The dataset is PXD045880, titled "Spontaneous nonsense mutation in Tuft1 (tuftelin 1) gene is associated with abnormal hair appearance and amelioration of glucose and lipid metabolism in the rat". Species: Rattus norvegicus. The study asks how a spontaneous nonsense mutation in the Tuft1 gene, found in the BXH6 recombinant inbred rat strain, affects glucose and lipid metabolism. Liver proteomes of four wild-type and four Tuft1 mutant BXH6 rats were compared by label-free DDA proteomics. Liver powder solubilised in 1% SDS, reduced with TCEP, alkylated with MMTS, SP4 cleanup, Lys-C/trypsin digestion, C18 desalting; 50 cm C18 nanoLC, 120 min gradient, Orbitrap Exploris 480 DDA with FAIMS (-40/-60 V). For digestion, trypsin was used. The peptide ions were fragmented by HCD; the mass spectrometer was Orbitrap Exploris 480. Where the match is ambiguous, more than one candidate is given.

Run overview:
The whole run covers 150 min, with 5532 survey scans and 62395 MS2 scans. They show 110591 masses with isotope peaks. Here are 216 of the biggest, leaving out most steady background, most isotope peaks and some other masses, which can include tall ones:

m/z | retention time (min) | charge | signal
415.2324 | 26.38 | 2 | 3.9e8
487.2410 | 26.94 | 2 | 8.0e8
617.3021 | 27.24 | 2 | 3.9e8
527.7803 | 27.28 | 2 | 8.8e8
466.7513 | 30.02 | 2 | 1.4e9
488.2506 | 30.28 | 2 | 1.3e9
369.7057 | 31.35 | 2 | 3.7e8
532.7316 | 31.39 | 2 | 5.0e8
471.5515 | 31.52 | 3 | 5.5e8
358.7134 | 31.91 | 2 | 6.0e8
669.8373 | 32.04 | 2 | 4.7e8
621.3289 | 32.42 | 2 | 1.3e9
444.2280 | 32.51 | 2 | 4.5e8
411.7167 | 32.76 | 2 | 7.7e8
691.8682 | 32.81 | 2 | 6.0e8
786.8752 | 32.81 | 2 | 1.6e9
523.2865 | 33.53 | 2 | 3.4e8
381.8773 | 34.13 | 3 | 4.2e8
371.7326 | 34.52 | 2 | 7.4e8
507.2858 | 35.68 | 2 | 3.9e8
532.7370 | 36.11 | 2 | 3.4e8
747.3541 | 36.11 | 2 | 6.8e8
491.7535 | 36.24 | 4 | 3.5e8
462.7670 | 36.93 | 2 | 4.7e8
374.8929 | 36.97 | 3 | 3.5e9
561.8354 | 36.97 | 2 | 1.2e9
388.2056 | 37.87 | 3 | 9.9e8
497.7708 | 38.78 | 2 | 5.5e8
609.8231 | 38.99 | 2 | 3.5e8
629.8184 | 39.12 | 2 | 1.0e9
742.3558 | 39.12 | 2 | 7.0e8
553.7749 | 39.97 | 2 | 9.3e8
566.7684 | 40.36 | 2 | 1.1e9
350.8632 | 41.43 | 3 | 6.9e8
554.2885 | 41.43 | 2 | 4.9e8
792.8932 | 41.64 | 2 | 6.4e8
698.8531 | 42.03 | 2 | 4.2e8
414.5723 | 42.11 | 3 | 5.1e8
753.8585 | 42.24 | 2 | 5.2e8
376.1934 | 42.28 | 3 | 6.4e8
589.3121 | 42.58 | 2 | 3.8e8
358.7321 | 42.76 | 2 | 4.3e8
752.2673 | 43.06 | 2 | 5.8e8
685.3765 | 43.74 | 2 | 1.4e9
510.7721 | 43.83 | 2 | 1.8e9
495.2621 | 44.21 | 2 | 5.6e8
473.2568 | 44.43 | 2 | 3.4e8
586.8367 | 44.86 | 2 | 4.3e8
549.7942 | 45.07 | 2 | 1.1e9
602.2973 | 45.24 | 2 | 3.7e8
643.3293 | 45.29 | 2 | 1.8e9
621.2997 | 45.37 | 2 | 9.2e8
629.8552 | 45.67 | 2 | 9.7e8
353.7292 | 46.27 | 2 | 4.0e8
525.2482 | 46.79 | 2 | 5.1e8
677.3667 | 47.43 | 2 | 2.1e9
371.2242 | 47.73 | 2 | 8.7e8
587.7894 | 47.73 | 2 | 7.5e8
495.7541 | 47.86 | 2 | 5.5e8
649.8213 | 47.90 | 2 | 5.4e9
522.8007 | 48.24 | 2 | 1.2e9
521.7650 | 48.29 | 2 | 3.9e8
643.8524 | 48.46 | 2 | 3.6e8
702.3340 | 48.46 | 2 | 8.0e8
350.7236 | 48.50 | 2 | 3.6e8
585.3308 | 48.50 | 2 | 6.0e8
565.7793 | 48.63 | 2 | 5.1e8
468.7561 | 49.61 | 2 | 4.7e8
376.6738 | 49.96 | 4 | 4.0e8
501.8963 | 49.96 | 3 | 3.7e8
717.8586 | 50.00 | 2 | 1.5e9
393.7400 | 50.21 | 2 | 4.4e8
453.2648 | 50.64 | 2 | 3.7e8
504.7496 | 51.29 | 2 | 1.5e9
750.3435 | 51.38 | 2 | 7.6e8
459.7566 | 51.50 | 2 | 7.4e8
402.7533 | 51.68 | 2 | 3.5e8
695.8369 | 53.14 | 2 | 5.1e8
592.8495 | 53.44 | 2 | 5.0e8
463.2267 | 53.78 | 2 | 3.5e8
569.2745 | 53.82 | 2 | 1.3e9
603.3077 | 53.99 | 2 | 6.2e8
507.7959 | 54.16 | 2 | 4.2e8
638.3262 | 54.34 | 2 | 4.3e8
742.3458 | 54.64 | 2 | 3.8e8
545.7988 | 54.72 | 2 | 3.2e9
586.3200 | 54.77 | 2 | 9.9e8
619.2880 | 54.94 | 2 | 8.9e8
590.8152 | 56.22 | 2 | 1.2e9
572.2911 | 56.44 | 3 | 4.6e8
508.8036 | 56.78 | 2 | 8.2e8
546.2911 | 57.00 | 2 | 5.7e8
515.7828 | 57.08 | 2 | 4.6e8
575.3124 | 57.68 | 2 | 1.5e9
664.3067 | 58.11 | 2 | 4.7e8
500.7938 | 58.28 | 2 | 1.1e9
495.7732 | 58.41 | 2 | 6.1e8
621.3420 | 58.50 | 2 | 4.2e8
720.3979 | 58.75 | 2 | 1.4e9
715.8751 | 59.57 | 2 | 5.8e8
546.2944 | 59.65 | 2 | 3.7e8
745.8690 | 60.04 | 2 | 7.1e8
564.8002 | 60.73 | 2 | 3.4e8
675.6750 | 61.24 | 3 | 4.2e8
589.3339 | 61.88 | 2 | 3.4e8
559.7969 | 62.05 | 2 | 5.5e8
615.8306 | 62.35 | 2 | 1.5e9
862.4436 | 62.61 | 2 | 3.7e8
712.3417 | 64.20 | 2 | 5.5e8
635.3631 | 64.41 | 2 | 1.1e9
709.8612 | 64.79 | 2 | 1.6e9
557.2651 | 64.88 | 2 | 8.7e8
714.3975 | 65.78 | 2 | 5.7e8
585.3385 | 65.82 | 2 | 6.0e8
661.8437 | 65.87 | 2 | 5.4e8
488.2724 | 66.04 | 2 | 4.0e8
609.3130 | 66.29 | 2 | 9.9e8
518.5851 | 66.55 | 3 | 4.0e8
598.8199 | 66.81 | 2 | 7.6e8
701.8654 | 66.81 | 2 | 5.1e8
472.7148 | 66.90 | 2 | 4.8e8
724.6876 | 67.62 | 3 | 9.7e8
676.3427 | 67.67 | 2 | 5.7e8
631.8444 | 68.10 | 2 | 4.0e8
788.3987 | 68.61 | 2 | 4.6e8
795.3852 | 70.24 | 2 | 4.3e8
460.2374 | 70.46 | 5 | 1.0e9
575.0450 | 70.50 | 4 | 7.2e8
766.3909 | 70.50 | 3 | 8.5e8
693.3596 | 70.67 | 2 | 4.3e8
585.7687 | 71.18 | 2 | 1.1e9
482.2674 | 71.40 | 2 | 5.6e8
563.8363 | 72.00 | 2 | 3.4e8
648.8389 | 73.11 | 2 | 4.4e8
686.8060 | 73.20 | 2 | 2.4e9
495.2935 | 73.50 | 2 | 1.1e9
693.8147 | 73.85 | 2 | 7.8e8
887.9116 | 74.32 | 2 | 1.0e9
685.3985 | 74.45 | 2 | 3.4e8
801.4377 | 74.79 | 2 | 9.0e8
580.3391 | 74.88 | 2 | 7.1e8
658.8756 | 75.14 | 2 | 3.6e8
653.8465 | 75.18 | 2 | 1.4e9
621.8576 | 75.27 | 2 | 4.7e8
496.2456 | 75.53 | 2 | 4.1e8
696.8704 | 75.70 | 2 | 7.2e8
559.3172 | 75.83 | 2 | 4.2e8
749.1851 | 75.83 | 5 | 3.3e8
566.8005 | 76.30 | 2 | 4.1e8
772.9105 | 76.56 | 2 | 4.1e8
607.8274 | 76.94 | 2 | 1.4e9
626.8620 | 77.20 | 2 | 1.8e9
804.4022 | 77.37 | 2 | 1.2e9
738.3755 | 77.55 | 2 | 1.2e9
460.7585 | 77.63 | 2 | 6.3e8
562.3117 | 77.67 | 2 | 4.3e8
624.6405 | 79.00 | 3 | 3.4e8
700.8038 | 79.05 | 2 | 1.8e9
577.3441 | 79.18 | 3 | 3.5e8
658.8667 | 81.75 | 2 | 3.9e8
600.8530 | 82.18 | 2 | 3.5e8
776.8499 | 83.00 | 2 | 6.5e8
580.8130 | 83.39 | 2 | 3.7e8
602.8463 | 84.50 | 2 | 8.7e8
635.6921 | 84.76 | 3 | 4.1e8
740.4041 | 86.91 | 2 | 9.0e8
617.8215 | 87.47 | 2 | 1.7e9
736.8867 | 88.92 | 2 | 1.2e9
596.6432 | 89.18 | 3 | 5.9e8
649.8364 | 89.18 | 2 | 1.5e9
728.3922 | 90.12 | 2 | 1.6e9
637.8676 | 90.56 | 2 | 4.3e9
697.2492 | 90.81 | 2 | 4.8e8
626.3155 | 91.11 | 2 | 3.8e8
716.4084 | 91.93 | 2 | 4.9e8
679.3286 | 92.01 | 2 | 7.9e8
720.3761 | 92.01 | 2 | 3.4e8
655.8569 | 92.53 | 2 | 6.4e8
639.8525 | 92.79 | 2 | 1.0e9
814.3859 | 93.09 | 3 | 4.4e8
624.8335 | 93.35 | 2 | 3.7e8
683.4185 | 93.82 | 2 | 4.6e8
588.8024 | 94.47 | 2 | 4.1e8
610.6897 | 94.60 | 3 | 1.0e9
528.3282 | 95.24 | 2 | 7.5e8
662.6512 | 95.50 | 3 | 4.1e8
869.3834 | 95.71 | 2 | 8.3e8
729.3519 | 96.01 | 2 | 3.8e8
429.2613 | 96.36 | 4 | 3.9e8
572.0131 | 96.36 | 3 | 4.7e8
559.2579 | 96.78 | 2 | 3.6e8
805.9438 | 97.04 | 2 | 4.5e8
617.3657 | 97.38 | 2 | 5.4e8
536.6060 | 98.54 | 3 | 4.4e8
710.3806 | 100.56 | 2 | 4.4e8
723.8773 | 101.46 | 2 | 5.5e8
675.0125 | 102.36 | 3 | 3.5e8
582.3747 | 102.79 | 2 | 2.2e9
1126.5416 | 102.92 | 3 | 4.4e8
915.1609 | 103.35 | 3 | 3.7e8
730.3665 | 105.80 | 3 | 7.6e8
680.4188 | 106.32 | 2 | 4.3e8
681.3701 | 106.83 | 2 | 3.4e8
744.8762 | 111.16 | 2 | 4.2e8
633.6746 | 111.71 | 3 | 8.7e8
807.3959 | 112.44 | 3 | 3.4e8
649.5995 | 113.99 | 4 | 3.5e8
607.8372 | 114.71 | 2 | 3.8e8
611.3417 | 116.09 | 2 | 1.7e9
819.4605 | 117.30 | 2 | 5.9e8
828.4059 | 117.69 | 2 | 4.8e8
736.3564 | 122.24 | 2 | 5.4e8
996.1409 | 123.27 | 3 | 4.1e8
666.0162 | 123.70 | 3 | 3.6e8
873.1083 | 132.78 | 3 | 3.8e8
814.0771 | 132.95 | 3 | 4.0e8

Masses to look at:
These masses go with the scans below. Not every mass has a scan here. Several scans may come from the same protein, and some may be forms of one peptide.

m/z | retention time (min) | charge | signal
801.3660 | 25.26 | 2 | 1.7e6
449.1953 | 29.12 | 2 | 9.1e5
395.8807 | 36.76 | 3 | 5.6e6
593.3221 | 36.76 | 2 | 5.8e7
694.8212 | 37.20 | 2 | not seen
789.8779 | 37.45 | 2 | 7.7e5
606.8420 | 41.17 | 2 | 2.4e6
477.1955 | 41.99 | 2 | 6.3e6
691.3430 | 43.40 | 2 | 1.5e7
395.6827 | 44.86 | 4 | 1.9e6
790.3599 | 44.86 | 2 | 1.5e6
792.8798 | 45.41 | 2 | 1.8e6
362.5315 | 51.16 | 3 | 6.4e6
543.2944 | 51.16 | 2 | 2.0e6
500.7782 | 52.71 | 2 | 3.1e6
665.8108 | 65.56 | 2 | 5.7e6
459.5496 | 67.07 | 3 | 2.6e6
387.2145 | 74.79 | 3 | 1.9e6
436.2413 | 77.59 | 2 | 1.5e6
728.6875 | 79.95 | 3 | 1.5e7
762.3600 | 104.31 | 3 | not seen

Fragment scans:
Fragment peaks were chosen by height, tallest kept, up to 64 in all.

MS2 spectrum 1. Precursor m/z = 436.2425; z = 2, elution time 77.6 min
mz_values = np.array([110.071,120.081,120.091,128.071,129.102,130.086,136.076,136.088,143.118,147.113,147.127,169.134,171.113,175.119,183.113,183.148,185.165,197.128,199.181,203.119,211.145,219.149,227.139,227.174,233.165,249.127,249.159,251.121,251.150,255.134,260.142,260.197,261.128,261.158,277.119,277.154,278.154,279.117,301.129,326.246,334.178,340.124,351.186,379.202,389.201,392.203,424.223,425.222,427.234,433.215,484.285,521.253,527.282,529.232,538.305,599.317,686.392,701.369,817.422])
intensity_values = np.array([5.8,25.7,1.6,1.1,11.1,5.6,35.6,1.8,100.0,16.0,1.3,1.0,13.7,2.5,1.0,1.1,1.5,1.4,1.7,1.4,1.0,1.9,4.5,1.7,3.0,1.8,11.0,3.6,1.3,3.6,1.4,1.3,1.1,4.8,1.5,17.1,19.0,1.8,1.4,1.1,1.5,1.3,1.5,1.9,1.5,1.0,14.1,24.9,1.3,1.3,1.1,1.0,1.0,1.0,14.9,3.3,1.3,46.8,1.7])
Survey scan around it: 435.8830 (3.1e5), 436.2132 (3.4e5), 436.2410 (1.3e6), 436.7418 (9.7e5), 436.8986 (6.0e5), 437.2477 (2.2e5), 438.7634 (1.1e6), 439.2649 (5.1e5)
Marked peaks: 120.08 imm. F; 129.10 y1-H2O; 130.09 y1-NH3; 136.08 imm. Y; 143.12 a2; 147.11 y1; 171.11 b2; 233.17 internal LF-CO; 249.16 internal IY-CO; 251.12 internal FM-CO; 260.14 y2-H2O; 261.13 y2-NH3; 261.16 internal LF; 277.15 internal IY; 278.15 y2; 279.12 internal FM; 334.18 b3; 351.19 y5^2+; 392.20 internal LFM; 424.22 internal YLF; 425.22 y3; 427.23 precursor-H2O^2+; 538.31 y4; 701.37 y5
Call: GIYLFMK
Reliability: 95%
Protein: MICOS complex subunit (Apool, A6IV95)

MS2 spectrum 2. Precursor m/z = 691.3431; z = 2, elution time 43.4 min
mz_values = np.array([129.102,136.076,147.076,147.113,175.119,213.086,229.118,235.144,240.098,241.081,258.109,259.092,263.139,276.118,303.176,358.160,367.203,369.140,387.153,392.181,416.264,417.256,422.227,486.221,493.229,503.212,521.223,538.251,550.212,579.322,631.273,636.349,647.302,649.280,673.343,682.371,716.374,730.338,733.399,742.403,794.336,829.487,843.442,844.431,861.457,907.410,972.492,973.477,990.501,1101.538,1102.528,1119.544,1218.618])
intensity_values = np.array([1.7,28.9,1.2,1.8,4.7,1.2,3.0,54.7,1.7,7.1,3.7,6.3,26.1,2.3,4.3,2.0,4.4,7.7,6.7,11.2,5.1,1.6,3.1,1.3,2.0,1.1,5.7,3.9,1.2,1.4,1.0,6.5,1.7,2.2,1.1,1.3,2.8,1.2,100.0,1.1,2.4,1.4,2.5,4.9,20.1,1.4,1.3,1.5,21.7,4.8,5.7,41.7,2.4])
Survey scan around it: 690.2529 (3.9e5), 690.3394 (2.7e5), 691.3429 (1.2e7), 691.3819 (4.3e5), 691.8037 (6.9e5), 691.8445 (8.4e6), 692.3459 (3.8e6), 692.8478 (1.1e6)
Marked peaks: 136.08 imm. Y; 175.12 y1; 229.12 internal VE; 235.14 a2; 240.10 internal EQ-H2O; 241.08 internal EE-H2O; 258.11 internal EQ; 259.09 internal EE; 263.14 b2; 303.18 y2; 358.16 internal VEE; 367.20 y6^2+; 369.14 internal EEQ-H2O; 387.15 internal EEQ; 392.18 b3; 416.26 y3; 486.22 internal VEEQ; 493.23 a4; 503.21 b4-H2O; 521.22 b4; 579.32 y4; 631.27 b5-H2O; 636.35 y5; 649.28 b5; 716.37 y6-NH3; 733.40 y6; 844.43 y7-NH3; 861.46 y7; 972.49 y8-H2O; 973.48 y8-NH3; 990.50 y8; 1101.54 y9-H2O; 1119.54 y9; 1218.62 y10
Call: YVEEQPGYLQR
Reliability: 99%
Protein: MICOS complex subunit (Apool, A6IV95)

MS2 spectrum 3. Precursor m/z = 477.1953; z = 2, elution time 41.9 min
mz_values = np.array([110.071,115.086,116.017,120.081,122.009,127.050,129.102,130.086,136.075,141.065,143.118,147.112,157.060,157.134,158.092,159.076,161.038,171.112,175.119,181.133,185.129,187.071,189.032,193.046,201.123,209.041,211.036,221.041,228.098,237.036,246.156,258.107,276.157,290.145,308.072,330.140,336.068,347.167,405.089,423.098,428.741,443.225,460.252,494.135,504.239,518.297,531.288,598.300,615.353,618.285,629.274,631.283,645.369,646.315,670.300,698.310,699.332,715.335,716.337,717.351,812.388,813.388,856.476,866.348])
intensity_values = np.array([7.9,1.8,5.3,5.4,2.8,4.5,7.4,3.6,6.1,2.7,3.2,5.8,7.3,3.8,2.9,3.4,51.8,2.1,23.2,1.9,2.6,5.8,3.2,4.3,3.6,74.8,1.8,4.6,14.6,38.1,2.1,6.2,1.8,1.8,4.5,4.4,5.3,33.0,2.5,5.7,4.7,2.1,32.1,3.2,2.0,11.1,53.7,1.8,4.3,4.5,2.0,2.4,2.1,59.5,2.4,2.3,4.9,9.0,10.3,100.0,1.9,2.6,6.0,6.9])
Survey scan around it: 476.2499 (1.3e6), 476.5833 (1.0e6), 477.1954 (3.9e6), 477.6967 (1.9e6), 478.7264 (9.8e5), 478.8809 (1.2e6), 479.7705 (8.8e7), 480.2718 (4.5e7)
Marked peaks: 143.12 internal LG-CO; 157.13 internal AL-CO; 158.09 y1-NH3; 159.08 internal AD-CO; 171.11 internal LG; 175.12 y1; 185.13 internal AL; 187.07 internal AD; 193.05 internal C[Methylthio]A-CO; 209.04 a2; 221.04 internal C[Methylthio]A; 237.04 b2; 258.11 internal ADA; 290.15 y2; 308.07 b3; 330.14 y3-NH3; 336.07 internal C[Methylthio]AD; 347.17 y3; 405.09 b4-H2O; 423.10 b4; 443.23 y4-NH3; 460.25 y4; 494.14 b5; 531.29 y5; 646.32 y6; 717.35 y7; 866.35 y8
Call: SC[Methylthio]ADALGDR
Reliability: 99%
Protein: Complement component C9 (C9, Q62930)

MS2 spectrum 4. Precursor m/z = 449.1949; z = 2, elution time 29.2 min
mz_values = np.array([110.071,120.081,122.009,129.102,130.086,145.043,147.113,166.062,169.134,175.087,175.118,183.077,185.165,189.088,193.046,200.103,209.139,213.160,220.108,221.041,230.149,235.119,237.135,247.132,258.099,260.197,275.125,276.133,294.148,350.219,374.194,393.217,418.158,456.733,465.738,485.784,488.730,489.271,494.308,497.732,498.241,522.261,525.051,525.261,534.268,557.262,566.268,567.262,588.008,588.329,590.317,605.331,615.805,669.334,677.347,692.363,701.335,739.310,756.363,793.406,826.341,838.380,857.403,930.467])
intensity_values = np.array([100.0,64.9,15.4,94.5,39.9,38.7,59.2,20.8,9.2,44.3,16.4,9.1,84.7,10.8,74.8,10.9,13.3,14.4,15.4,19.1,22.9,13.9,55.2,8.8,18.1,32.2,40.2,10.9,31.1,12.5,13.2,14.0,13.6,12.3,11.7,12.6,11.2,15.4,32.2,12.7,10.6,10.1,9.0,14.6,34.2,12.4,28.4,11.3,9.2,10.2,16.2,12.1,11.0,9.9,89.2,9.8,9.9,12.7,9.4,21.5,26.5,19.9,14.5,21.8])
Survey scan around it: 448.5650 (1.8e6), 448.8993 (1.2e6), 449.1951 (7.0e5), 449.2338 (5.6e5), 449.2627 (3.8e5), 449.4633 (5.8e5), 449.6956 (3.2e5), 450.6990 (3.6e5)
Marked peaks: 129.10 y1-H2O; 130.09 y1-NH3; 147.11 y1; 193.05 a2; 221.04 b2; 260.20 y2; 418.16 internal STND; 489.27 y4; 590.32 y5; 677.35 y6; 826.34 y7
Call: AC[Methylthio]STNDLK
Reliability: 99%
Protein: Poly [ADP-ribose] polymerase 1 (Parp1, P27008)
Likely interfering peptide: IVHHTSFEVM[Oxidation]K, 3+, precursor 448.56. Ions: 213.16 b2; 294.15 y2; 350.22 b3; 393.22 y3; 522.26 y4; 588.33 b5; 756.36 y6; 857.40 y7

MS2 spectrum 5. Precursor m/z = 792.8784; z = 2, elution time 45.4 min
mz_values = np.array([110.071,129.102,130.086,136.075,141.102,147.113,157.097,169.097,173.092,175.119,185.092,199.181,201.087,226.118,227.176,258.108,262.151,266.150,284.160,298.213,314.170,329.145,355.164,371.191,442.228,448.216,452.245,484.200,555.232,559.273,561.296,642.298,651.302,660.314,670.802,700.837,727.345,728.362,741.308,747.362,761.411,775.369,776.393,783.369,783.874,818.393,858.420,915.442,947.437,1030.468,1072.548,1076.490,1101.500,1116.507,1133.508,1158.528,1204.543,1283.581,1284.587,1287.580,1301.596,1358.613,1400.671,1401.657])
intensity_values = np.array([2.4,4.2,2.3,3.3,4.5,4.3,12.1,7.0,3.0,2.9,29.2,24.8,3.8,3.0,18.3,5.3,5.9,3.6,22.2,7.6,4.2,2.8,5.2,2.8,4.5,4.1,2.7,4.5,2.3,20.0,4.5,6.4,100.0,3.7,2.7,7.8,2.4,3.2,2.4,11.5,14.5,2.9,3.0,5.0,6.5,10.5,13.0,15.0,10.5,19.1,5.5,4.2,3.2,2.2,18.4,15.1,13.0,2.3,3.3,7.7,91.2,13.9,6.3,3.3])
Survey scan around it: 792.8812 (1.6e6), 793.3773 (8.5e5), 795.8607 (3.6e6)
Marked peaks: 141.10 internal PA-CO; 157.10 a2; 169.10 internal PA; 173.09 internal EA-CO; 175.12 y1; 185.09 b2; 201.09 internal EA; 226.12 internal PAG; 258.11 internal AGE; 262.15 y2; 266.15 b3-H2O; 284.16 b3; 355.16 internal PAGE; 371.19 internal AGEL; 448.22 y4; 452.25 b5; 484.20 internal PAGEE; 561.30 y5; 642.30 y13-H2O^2+; 651.30 y13^2+; 700.84 y14^2+; 747.36 y7; 783.87 precursor-H2O^2+; 818.39 y8; 947.44 y9; 1076.49 y10; 1133.51 y11; 1204.54 y12; 1283.58 y13-H2O; 1284.59 y13-H2O 13C; 1301.60 y13; 1400.67 y14
Call: SPVPAGEEAGELGESR
Reliability: 99%
Protein: VPS39 subunit of HOPS complex (Vps39, A0A0G2KA50)

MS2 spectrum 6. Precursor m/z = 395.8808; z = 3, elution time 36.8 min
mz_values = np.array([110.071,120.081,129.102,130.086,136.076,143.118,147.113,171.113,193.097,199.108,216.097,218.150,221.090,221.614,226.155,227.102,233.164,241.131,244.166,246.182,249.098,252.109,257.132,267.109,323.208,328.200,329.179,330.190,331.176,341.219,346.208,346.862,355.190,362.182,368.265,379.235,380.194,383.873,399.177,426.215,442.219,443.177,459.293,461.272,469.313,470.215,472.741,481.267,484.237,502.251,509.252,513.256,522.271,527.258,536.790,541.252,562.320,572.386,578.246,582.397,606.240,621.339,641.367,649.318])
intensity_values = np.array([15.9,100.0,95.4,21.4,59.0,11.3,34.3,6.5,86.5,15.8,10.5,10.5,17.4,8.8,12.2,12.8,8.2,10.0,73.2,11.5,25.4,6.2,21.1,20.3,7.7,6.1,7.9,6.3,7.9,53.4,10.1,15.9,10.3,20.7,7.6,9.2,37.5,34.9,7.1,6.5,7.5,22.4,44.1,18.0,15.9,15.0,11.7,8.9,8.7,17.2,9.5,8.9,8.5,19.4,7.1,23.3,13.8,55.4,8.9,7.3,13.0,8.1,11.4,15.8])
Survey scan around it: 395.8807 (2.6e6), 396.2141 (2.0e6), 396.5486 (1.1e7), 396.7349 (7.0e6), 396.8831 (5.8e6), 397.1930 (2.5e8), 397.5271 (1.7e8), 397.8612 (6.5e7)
Marked peaks: 110.07 imm. H; 120.08 imm. F; 129.10 y1-H2O; 130.09 y1-NH3; 147.11 y1; 246.18 y2; 249.10 b2-H2O; 267.11 b2; 330.19 y6^2+; 362.18 b3-H2O; 380.19 b3; 461.27 y4; 509.25 b4-H2O; 527.26 b4; 562.32 y5; 641.37 y6-H2O
Call: EHLFPTSQVK
Reliability: 99%
Protein: Short-chain specific acyl-CoA dehydrogenase, mitochondrial (Acads, P15651)

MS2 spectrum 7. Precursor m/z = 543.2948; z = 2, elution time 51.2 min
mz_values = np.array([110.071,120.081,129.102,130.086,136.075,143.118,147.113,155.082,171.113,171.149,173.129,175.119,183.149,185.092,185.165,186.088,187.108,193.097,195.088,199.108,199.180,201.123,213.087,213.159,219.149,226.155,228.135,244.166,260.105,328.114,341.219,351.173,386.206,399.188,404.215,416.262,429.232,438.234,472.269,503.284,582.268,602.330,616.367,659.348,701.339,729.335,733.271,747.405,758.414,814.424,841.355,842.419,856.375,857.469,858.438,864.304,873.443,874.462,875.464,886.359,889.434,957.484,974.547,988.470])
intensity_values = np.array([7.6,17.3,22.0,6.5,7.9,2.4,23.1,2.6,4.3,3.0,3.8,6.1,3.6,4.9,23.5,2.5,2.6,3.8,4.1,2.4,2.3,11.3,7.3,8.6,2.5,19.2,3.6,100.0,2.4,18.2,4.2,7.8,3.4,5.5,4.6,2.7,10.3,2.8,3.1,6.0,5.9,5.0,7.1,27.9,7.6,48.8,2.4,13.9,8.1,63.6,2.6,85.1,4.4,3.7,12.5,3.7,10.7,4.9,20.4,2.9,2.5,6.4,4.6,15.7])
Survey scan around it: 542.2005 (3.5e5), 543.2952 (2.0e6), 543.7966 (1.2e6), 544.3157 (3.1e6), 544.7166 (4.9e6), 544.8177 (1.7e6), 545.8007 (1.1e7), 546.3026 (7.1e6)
Marked peaks: 120.08 imm. F; 129.10 y1-H2O; 130.09 y1-NH3; 136.08 imm. Y; 147.11 y1; 226.16 y2-H2O; 244.17 y2; 582.27 b4; 701.34 a5; 729.34 b5; 814.42 a6; 842.42 b6
Call: FRDYFIPK
Reliability: 95%
Protein: Cytochrome P450 2C12, female-specific (Cyp2c12, P11510)

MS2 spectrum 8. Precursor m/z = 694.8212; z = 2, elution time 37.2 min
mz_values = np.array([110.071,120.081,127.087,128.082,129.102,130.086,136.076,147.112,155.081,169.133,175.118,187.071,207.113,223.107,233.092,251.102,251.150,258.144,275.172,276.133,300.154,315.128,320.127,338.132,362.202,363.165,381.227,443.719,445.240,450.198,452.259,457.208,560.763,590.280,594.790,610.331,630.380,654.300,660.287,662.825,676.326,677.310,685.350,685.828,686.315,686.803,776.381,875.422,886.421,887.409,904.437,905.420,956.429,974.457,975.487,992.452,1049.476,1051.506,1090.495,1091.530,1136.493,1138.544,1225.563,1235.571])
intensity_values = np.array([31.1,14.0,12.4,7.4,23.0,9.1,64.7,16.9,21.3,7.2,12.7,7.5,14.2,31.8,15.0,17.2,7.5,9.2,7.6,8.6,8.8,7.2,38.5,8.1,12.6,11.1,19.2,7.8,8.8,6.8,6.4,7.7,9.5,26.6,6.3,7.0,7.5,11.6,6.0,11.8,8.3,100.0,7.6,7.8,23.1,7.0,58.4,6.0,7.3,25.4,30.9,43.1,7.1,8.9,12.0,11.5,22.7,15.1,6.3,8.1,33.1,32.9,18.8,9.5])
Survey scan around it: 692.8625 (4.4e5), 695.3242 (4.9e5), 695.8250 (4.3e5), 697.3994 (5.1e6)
Marked peaks: 120.08 imm. F; 129.10 y1-H2O; 130.09 y1-NH3; 136.08 imm. Y; 147.11 y1; 187.07 internal GE; 223.11 a2; 233.09 b2-H2O; 251.10 b2; 258.14 y2-H2O; 276.13 internal FQ; 315.13 internal GEQ; 320.13 b3-H2O; 338.13 b3; 363.17 internal SFQ; 443.72 y8-H2O^2+; 450.20 internal SSFQ; 560.76 y10-H2O^2+; 590.28 y5; 660.29 y6-NH3; 677.31 y6; 686.32 precursor-NH3^2+; 776.38 y7; 886.42 y8-H2O; 887.41 y8-NH3; 904.44 y8; 1051.51 y9; 1138.54 y10; 1225.56 y11
Call: YSSFQVSGEQEK
Reliability: 99%
Protein: Ficolin-1 (Fcn1, Q9WTS8)

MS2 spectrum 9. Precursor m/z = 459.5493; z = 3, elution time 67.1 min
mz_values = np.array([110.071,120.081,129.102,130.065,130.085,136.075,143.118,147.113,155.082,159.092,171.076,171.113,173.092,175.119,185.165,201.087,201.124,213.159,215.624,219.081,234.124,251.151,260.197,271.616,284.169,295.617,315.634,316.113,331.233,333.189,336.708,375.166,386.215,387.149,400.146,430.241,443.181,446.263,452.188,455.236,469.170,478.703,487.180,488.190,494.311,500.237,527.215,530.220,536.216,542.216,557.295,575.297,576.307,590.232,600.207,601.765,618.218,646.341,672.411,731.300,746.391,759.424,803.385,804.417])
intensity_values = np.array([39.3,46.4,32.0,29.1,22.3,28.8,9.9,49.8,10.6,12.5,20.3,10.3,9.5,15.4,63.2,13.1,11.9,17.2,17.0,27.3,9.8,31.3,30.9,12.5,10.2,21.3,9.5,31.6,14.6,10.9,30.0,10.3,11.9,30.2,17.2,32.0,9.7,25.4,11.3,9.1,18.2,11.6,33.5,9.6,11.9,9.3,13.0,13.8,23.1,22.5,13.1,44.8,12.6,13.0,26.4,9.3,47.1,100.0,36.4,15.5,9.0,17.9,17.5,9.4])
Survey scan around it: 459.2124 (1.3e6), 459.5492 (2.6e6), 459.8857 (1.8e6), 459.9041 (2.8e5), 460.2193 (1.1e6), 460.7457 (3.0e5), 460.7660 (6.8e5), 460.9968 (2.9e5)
Marked peaks: 110.07 imm. H; 129.10 y1-H2O; 130.09 y1-NH3; 147.11 y1; 251.15 b2; 260.20 y2; 316.11 internal AED; 331.23 y3; 387.15 internal AEDA; 400.15 b3; 446.26 y4; 469.17 b4-H2O; 487.18 b4; 557.30 y5-H2O; 575.30 y5; 600.21 b5-H2O; 618.22 b5; 646.34 y6; 731.30 b6; 759.42 y7
Call: LHC[Methylthio]SMLAEDAIK
Reliability: 99%
Protein: Iron-sulfur cluster assembly enzyme ISCU (Iscu, F6T7V8)

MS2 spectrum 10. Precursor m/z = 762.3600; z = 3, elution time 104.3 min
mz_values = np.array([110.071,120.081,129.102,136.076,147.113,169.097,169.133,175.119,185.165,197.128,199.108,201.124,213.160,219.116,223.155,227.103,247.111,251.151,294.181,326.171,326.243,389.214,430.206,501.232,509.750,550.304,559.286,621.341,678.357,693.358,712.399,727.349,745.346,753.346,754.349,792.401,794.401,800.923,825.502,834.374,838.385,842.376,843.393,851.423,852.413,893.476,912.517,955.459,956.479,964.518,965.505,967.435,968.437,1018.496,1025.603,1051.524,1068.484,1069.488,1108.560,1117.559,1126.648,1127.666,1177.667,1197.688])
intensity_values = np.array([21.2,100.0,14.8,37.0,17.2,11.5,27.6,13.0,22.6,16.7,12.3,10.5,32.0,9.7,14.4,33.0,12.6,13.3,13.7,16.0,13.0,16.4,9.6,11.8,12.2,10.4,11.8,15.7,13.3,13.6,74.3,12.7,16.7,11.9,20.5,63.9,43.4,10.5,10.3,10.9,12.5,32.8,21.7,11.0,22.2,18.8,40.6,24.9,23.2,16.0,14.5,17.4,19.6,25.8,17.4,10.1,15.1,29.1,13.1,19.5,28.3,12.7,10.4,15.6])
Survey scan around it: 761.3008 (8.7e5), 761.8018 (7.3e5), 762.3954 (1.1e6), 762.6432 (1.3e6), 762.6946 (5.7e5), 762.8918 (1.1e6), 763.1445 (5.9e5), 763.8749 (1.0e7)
Marked peaks: 120.08 imm. F; 136.08 imm. Y; 175.12 y1; 693.36 y5; 794.40 y6; 893.48 y7; 964.52 y8; 1051.52 y9; 1108.56 y10
Call: IC[Methylthio]TVQPNPDYGSAVTFLEER
Reliability: 90%
Protein: Aminoacylase-1A (Acy1a, Q6AYS7)
Likely interfering peptide: VLLATLSIPITPER, 2+, precursor 761.97. Ions: 213.16 b2; 326.24 b3; 712.40 y6; 912.52 y8; 1025.60 y9; 1126.65 y10; 1197.69 y11

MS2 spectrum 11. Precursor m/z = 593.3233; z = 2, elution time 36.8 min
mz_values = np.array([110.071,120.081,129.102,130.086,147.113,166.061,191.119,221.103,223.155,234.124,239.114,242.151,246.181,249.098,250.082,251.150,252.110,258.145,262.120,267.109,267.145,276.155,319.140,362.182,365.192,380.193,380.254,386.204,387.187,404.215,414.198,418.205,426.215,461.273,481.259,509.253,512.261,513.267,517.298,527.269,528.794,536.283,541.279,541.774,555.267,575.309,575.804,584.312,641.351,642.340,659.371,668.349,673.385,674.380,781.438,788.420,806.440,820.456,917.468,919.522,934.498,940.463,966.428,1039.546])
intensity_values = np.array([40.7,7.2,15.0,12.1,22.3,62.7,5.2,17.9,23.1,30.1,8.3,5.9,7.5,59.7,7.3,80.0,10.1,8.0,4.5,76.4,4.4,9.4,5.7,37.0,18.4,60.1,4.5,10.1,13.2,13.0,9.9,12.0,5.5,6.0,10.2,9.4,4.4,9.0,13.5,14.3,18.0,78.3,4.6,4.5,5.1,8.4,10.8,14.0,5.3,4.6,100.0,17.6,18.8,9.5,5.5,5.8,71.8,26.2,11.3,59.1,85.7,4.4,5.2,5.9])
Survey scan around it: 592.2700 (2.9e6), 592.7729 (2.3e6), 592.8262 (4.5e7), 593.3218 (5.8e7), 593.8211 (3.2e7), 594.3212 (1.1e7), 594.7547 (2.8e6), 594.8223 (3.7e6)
Same neutral mass as scan 6, at another charge and at about the same time. Recurring here: that scan's b2, b3, y1, y2 and y4.
Marked peaks: 110.07 imm. H; 120.08 imm. F; 129.10 y1-H2O; 130.09 y1-NH3; 147.11 y1; 239.11 a2; 246.18 y2; 249.10 b2-H2O; 267.11 b2; 362.18 b3-H2O; 380.19 b3; 414.20 internal PTSQ; 461.27 y4; 509.25 b4-H2O; 513.27 internal PTSQV; 528.79 y9^2+; 584.31 precursor-H2O^2+; 642.34 y6-NH3; 659.37 y6; 806.44 y7; 919.52 y8; 940.46 b8; 1039.55 y9-NH3
Call: EHLFPTSQVK
Reliability: 90%
Protein: Short-chain specific acyl-CoA dehydrogenase, mitochondrial (Acads, P15651)
Likely interfering peptide: IHNFGVIQEK, 2+, precursor 592.82. Ions: 251.15 b2; 276.16 y2; 365.19 b3; 404.22 y3; 512.26 b4; 517.30 y4; 668.35 b6; 673.39 y6; 781.44 b7; 820.46 y7; 934.50 y8

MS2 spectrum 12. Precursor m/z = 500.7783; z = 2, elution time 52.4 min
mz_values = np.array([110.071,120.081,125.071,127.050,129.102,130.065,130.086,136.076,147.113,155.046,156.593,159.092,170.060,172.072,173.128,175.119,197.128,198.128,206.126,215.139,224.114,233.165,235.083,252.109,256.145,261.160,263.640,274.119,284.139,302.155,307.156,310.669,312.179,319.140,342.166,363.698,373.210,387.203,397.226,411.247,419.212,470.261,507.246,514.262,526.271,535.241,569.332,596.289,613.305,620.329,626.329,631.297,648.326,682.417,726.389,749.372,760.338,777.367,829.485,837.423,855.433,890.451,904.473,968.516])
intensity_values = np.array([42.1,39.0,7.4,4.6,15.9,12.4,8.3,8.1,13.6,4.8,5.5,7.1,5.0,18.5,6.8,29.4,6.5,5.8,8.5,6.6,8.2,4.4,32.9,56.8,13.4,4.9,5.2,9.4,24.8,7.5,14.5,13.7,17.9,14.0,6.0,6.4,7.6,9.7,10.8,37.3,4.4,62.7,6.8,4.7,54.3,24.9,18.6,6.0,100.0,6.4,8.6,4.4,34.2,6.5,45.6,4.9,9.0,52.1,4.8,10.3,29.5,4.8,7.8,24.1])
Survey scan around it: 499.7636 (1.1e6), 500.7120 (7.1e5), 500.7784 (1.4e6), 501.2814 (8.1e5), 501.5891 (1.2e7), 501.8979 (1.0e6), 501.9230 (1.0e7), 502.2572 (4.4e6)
Marked peaks: 120.08 imm. F; 129.10 y1-H2O; 130.09 y1-NH3; 147.11 y1; 155.05 b2-NH3; 172.07 b2; 319.14 b3; 373.21 y3; 470.26 y4; 514.26 b5-NH3; 569.33 y5; 682.42 y6; 829.49 y7; 837.42 b8-NH3
Call: GNFLVPPEK
Reliability: 99%
Protein: Phytanoyl-CoA dioxygenase domain-containing protein 1 (Phyhd1, Q5BJP9)

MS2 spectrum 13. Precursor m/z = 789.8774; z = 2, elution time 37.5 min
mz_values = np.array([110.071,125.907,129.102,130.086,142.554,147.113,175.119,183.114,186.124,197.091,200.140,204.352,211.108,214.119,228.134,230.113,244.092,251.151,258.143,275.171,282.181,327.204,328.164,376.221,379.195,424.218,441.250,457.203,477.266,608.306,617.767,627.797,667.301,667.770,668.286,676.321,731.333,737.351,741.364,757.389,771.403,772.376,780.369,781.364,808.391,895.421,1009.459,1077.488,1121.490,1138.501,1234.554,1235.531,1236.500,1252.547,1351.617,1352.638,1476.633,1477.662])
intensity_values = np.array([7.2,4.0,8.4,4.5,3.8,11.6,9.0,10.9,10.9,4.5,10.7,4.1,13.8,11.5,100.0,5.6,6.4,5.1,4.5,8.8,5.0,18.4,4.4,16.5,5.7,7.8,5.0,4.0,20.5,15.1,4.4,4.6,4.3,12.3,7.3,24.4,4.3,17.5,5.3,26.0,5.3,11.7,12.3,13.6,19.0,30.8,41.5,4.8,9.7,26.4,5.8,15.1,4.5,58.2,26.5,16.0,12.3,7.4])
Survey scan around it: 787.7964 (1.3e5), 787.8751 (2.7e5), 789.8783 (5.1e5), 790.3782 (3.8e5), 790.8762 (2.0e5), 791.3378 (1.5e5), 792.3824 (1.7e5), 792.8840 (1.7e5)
Marked peaks: 129.10 y1-H2O; 130.09 y1-NH3; 147.11 y1; 186.12 internal NV-CO; 200.14 a2; 211.11 b2-NH3; 214.12 internal NV; 228.13 b2; 230.11 internal TQ; 244.09 internal NE; 258.14 y2-NH3; 275.17 y2; 327.20 b3; 328.16 internal NVN; 376.22 y3; 424.22 b4-NH3; 441.25 b4; 457.20 internal NVNE; 477.27 y4; 608.31 y5; 617.77 y11-H2O^2+; 667.30 b6-NH3; 676.32 y12^2+; 737.35 y6; 781.36 precursor-NH3^2+; 808.39 y7; 895.42 y8; 1009.46 y9; 1121.49 y10-NH3; 1138.50 y10; 1234.55 y11-H2O; 1235.53 y11-NH3; 1252.55 y11; 1351.62 y12
Call: LNVNENSAEMTTQK
Reliability: 99%
Protein: Sialic acid binding Ig like lectin 1 (Siglec1, A0ABK0M248)

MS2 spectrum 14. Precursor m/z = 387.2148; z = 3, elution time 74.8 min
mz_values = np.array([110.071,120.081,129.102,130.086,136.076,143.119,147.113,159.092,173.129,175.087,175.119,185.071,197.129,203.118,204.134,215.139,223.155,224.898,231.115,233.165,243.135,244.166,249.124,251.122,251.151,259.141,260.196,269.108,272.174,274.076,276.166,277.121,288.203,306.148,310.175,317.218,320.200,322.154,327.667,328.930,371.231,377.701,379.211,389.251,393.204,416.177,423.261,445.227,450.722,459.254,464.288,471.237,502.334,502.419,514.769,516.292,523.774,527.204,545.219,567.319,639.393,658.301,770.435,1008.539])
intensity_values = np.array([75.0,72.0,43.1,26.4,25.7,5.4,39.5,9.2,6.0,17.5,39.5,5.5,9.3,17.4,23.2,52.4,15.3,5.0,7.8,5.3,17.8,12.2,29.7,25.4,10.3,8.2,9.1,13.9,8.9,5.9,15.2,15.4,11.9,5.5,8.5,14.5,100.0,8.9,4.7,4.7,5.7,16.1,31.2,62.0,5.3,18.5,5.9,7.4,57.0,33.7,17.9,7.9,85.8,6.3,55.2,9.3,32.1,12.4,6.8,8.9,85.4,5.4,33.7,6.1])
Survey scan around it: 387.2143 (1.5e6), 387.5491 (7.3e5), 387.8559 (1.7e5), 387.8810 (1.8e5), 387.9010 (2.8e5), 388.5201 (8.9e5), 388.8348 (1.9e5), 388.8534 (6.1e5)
Marked peaks: 110.07 imm. H; 120.08 imm. F; 175.12 y1; 215.14 a2; 223.16 internal HI-CO; 243.14 b2; 249.12 internal EF-CO; 251.15 internal HI; 259.14 y2-NH3; 269.11 internal MH; 276.17 y2; 277.12 internal EF; 320.20 y5^2+; 389.25 y3; 416.18 internal FMH; 459.25 y7^2+; 502.33 y4; 514.77 y8-H2O^2+; 523.77 y8^2+; 545.22 internal EFMH; 639.39 y5; 658.30 b5; 770.44 y6
Call: LEFMHILTR
Reliability: 99%
Protein: Caspase-3 (Casp3, P55213)

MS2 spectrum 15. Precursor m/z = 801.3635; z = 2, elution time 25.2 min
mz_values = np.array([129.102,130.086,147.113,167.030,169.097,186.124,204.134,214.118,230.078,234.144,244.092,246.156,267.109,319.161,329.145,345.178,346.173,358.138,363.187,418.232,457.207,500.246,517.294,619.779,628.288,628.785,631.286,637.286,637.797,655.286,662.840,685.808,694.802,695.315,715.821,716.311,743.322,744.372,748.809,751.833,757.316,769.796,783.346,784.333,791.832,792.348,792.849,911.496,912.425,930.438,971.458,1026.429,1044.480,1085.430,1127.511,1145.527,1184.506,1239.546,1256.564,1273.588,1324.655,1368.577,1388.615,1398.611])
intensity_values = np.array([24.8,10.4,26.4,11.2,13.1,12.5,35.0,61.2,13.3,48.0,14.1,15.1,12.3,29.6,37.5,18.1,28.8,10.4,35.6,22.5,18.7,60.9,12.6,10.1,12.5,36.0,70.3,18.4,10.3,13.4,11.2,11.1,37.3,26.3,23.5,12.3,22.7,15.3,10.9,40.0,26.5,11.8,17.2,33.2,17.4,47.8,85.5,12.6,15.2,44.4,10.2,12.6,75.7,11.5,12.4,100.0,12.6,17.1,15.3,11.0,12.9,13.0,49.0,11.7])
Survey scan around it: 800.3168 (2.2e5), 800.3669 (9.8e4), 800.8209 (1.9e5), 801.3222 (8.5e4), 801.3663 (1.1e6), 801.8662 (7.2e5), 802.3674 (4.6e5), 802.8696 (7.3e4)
Marked peaks: 129.10 y1-H2O; 130.09 y1-NH3; 147.11 y1; 186.12 y2-H2O; 204.13 y2; 319.16 y3; 418.23 y4; 517.29 y5; 662.84 y14^2+; 792.35 precursor-H2O^2+; 792.85 precursor-NH3^2+; 911.50 y9; 1085.43 b11; 1184.51 b12; 1324.66 y14; 1398.61 b14
Call: C[Methylthio]QGGNNAGHTVVVDGK
Reliability: 90%
Protein: Adenylosuccinate synthetase isozyme 1 (Adss1, M0R629)

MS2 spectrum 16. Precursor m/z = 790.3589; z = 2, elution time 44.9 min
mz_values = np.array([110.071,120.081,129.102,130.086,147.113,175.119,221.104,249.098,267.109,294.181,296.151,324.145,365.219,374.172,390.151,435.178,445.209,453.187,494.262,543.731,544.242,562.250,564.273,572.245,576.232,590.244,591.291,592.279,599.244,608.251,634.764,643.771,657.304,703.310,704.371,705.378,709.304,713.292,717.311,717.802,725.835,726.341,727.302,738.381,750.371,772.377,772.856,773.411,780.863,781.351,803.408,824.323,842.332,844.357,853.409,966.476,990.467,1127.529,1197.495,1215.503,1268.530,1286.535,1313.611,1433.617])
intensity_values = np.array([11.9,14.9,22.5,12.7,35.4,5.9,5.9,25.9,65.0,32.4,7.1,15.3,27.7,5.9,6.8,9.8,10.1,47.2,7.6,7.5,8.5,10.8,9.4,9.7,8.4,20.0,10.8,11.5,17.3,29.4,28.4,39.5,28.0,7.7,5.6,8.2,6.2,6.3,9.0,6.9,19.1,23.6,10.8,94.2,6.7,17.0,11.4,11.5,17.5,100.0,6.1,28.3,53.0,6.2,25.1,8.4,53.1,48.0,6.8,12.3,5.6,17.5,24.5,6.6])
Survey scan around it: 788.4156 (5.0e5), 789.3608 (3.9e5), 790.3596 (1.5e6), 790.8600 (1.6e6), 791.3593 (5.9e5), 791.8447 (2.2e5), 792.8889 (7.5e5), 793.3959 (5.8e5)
Marked peaks: 110.07 imm. H; 120.08 imm. F; 129.10 y1-H2O; 130.09 y1-NH3; 147.11 y1; 249.10 b2-H2O; 267.11 b2; 294.18 y2; 296.15 internal HW-CO; 324.15 internal HW; 365.22 y3; 374.17 internal PFE; 390.15 internal HHD; 435.18 b3-H2O; 445.21 internal PFEA; 453.19 b3; 494.26 y4; 543.73 b8^2+; 562.25 a4; 564.27 y9^2+; 576.23 internal WHHD; 590.24 b4; 592.28 internal PFEAF; 599.24 b9-H2O^2+; 608.25 b9^2+; 634.76 b10-H2O^2+; 643.77 b10^2+; 657.30 y10^2+; 709.30 b5-H2O; 717.31 b11^2+; 725.84 y11^2+; 726.34 y11^2+ 13C; 727.30 b5; 738.38 y6; 781.35 precursor-H2O^2+; 824.32 b6-H2O; 842.33 b6; 853.41 y7; 990.47 y8; 1127.53 y9; 1197.50 b9-H2O; 1215.50 b9; 1268.53 b10-H2O; 1286.54 b10; 1313.61 y10; 1433.62 b11
Call: EHWHHDPFEAFK
Reliability: 99%
Protein: Aminoacylase-1A (Acy1a, Q6AYS7)

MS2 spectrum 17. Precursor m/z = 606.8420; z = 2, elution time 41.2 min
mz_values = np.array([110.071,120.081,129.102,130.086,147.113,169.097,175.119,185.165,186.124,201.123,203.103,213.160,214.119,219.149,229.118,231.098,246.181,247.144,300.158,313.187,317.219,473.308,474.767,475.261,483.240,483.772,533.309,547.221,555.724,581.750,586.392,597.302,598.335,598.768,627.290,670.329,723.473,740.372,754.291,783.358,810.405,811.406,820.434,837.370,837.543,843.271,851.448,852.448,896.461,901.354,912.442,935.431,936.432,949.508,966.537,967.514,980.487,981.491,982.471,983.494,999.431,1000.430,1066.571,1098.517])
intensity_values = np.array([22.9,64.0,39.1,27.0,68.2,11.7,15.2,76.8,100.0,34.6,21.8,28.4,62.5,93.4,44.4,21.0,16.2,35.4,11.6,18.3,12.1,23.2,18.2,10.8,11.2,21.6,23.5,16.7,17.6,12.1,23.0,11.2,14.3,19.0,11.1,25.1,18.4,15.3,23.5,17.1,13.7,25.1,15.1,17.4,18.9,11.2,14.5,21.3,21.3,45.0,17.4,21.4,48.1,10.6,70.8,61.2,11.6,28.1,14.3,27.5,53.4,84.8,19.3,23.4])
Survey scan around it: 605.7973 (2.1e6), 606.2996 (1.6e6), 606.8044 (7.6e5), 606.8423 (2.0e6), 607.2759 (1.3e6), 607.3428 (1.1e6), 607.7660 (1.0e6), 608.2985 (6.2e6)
Marked peaks: 110.07 imm. H; 120.08 imm. F; 129.10 y1-H2O; 130.09 y1-NH3; 147.11 y1; 219.15 a2; 246.18 y2; 247.14 b2; 317.22 y3; 473.31 y5; 474.77 y9-H2O^2+; 475.26 y9-NH3^2+; 483.77 y9^2+; 533.31 y10^2+; 586.39 y6; 627.29 b5; 740.37 b6; 896.46 b8; 949.51 y9-NH3; 966.54 y9; 1066.57 b10
Call: FVENHLGVAVK
Reliability: 99%
Protein: Adenylosuccinate synthetase isozyme 1 (Adss1, M0R629)

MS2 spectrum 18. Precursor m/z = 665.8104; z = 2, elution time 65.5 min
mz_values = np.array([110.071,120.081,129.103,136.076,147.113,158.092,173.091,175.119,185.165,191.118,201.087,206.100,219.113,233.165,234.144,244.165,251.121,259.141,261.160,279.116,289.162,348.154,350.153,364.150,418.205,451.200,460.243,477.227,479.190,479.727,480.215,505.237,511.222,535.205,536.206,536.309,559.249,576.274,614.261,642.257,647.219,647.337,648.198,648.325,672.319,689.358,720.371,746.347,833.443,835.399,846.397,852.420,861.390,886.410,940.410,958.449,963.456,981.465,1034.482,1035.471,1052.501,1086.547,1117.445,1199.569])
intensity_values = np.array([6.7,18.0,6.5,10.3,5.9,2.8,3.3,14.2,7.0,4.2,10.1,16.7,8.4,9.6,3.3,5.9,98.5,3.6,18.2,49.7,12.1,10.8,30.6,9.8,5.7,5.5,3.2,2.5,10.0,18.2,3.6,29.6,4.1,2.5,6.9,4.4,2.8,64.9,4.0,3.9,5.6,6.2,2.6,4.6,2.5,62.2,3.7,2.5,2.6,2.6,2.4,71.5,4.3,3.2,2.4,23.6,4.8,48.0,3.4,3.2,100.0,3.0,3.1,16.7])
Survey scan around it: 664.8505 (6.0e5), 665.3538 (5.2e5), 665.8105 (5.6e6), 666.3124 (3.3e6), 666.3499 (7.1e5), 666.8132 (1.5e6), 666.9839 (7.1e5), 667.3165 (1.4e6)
Marked peaks: 120.08 imm. F; 136.08 imm. Y; 158.09 y1-NH3; 173.09 internal AE-CO; 175.12 y1; 191.12 internal FA-CO; 201.09 internal AE; 219.11 internal FA; 251.12 a2; 279.12 b2; 289.16 y2; 348.15 internal FAE; 350.15 b3; 364.15 internal AEY; 418.21 y3; 505.24 y4; 511.22 internal FAEY; 559.25 y5-NH3; 576.27 y5; 614.26 a5; 642.26 b5; 689.36 y6; 835.40 y7-NH3; 852.42 y7; 963.46 y8-H2O; 981.47 y8; 1034.48 y9-H2O; 1035.47 y9-NH3; 1052.50 y9; 1199.57 y10
Call: MFAEYLASENR
Reliability: 99%
Protein: Coatomer subunit epsilon (Cope, A6KA59)

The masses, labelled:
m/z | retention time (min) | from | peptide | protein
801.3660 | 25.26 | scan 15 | C[Methylthio]QGGNNAGHTVVVDGK | Adss1
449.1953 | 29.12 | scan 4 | AC[Methylthio]STNDLK | Parp1
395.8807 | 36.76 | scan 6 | EHLFPTSQVK | Acads
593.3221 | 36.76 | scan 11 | EHLFPTSQVK | Acads
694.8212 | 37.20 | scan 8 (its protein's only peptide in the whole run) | YSSFQVSGEQEK | Fcn1 (rests on one peptide)
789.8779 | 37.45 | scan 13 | LNVNENSAEMTTQK | Siglec1
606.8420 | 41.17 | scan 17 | FVENHLGVAVK | Adss1
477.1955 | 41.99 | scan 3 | SC[Methylthio]ADALGDR | C9
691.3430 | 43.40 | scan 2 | YVEEQPGYLQR | Apool
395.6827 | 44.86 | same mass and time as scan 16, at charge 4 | EHWHHDPFEAFK | Acy1a
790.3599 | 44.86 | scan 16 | EHWHHDPFEAFK | Acy1a
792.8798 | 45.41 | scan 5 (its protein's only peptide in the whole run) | SPVPAGEEAGELGESR | Vps39 (rests on one peptide)
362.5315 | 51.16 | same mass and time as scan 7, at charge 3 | FRDYFIPK | Cyp2c12
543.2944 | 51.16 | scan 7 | FRDYFIPK | Cyp2c12
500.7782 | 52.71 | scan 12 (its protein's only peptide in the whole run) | GNFLVPPEK | Phyhd1 (rests on one peptide)
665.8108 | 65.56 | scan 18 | MFAEYLASENR | Cope
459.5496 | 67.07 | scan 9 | LHC[Methylthio]SMLAEDAIK | Iscu
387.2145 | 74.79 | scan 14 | LEFMHILTR | Casp3
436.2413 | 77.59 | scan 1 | GIYLFMK | Apool
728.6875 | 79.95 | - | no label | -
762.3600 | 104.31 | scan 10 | IC[Methylthio]TVQPNPDYGSAVTFLEER | Acy1a

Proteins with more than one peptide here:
- Scans 1 and 2: 2 peptides of MICOS complex subunit (Apool, A6IV95). These scans cover residues 53-63 and 81-87 of its 265 residues.
- Scans 10 and 16: 2 peptides of Aminoacylase-1A (Acy1a, Q6AYS7). These scans cover residues 22-41 and 89-100 of its 408 residues.
- Scans 15 and 17: 2 peptides of Adenylosuccinate synthetase isozyme 1 (Adss1, M0R629). These scans cover residues 63-78 and 432-442 of its 457 residues.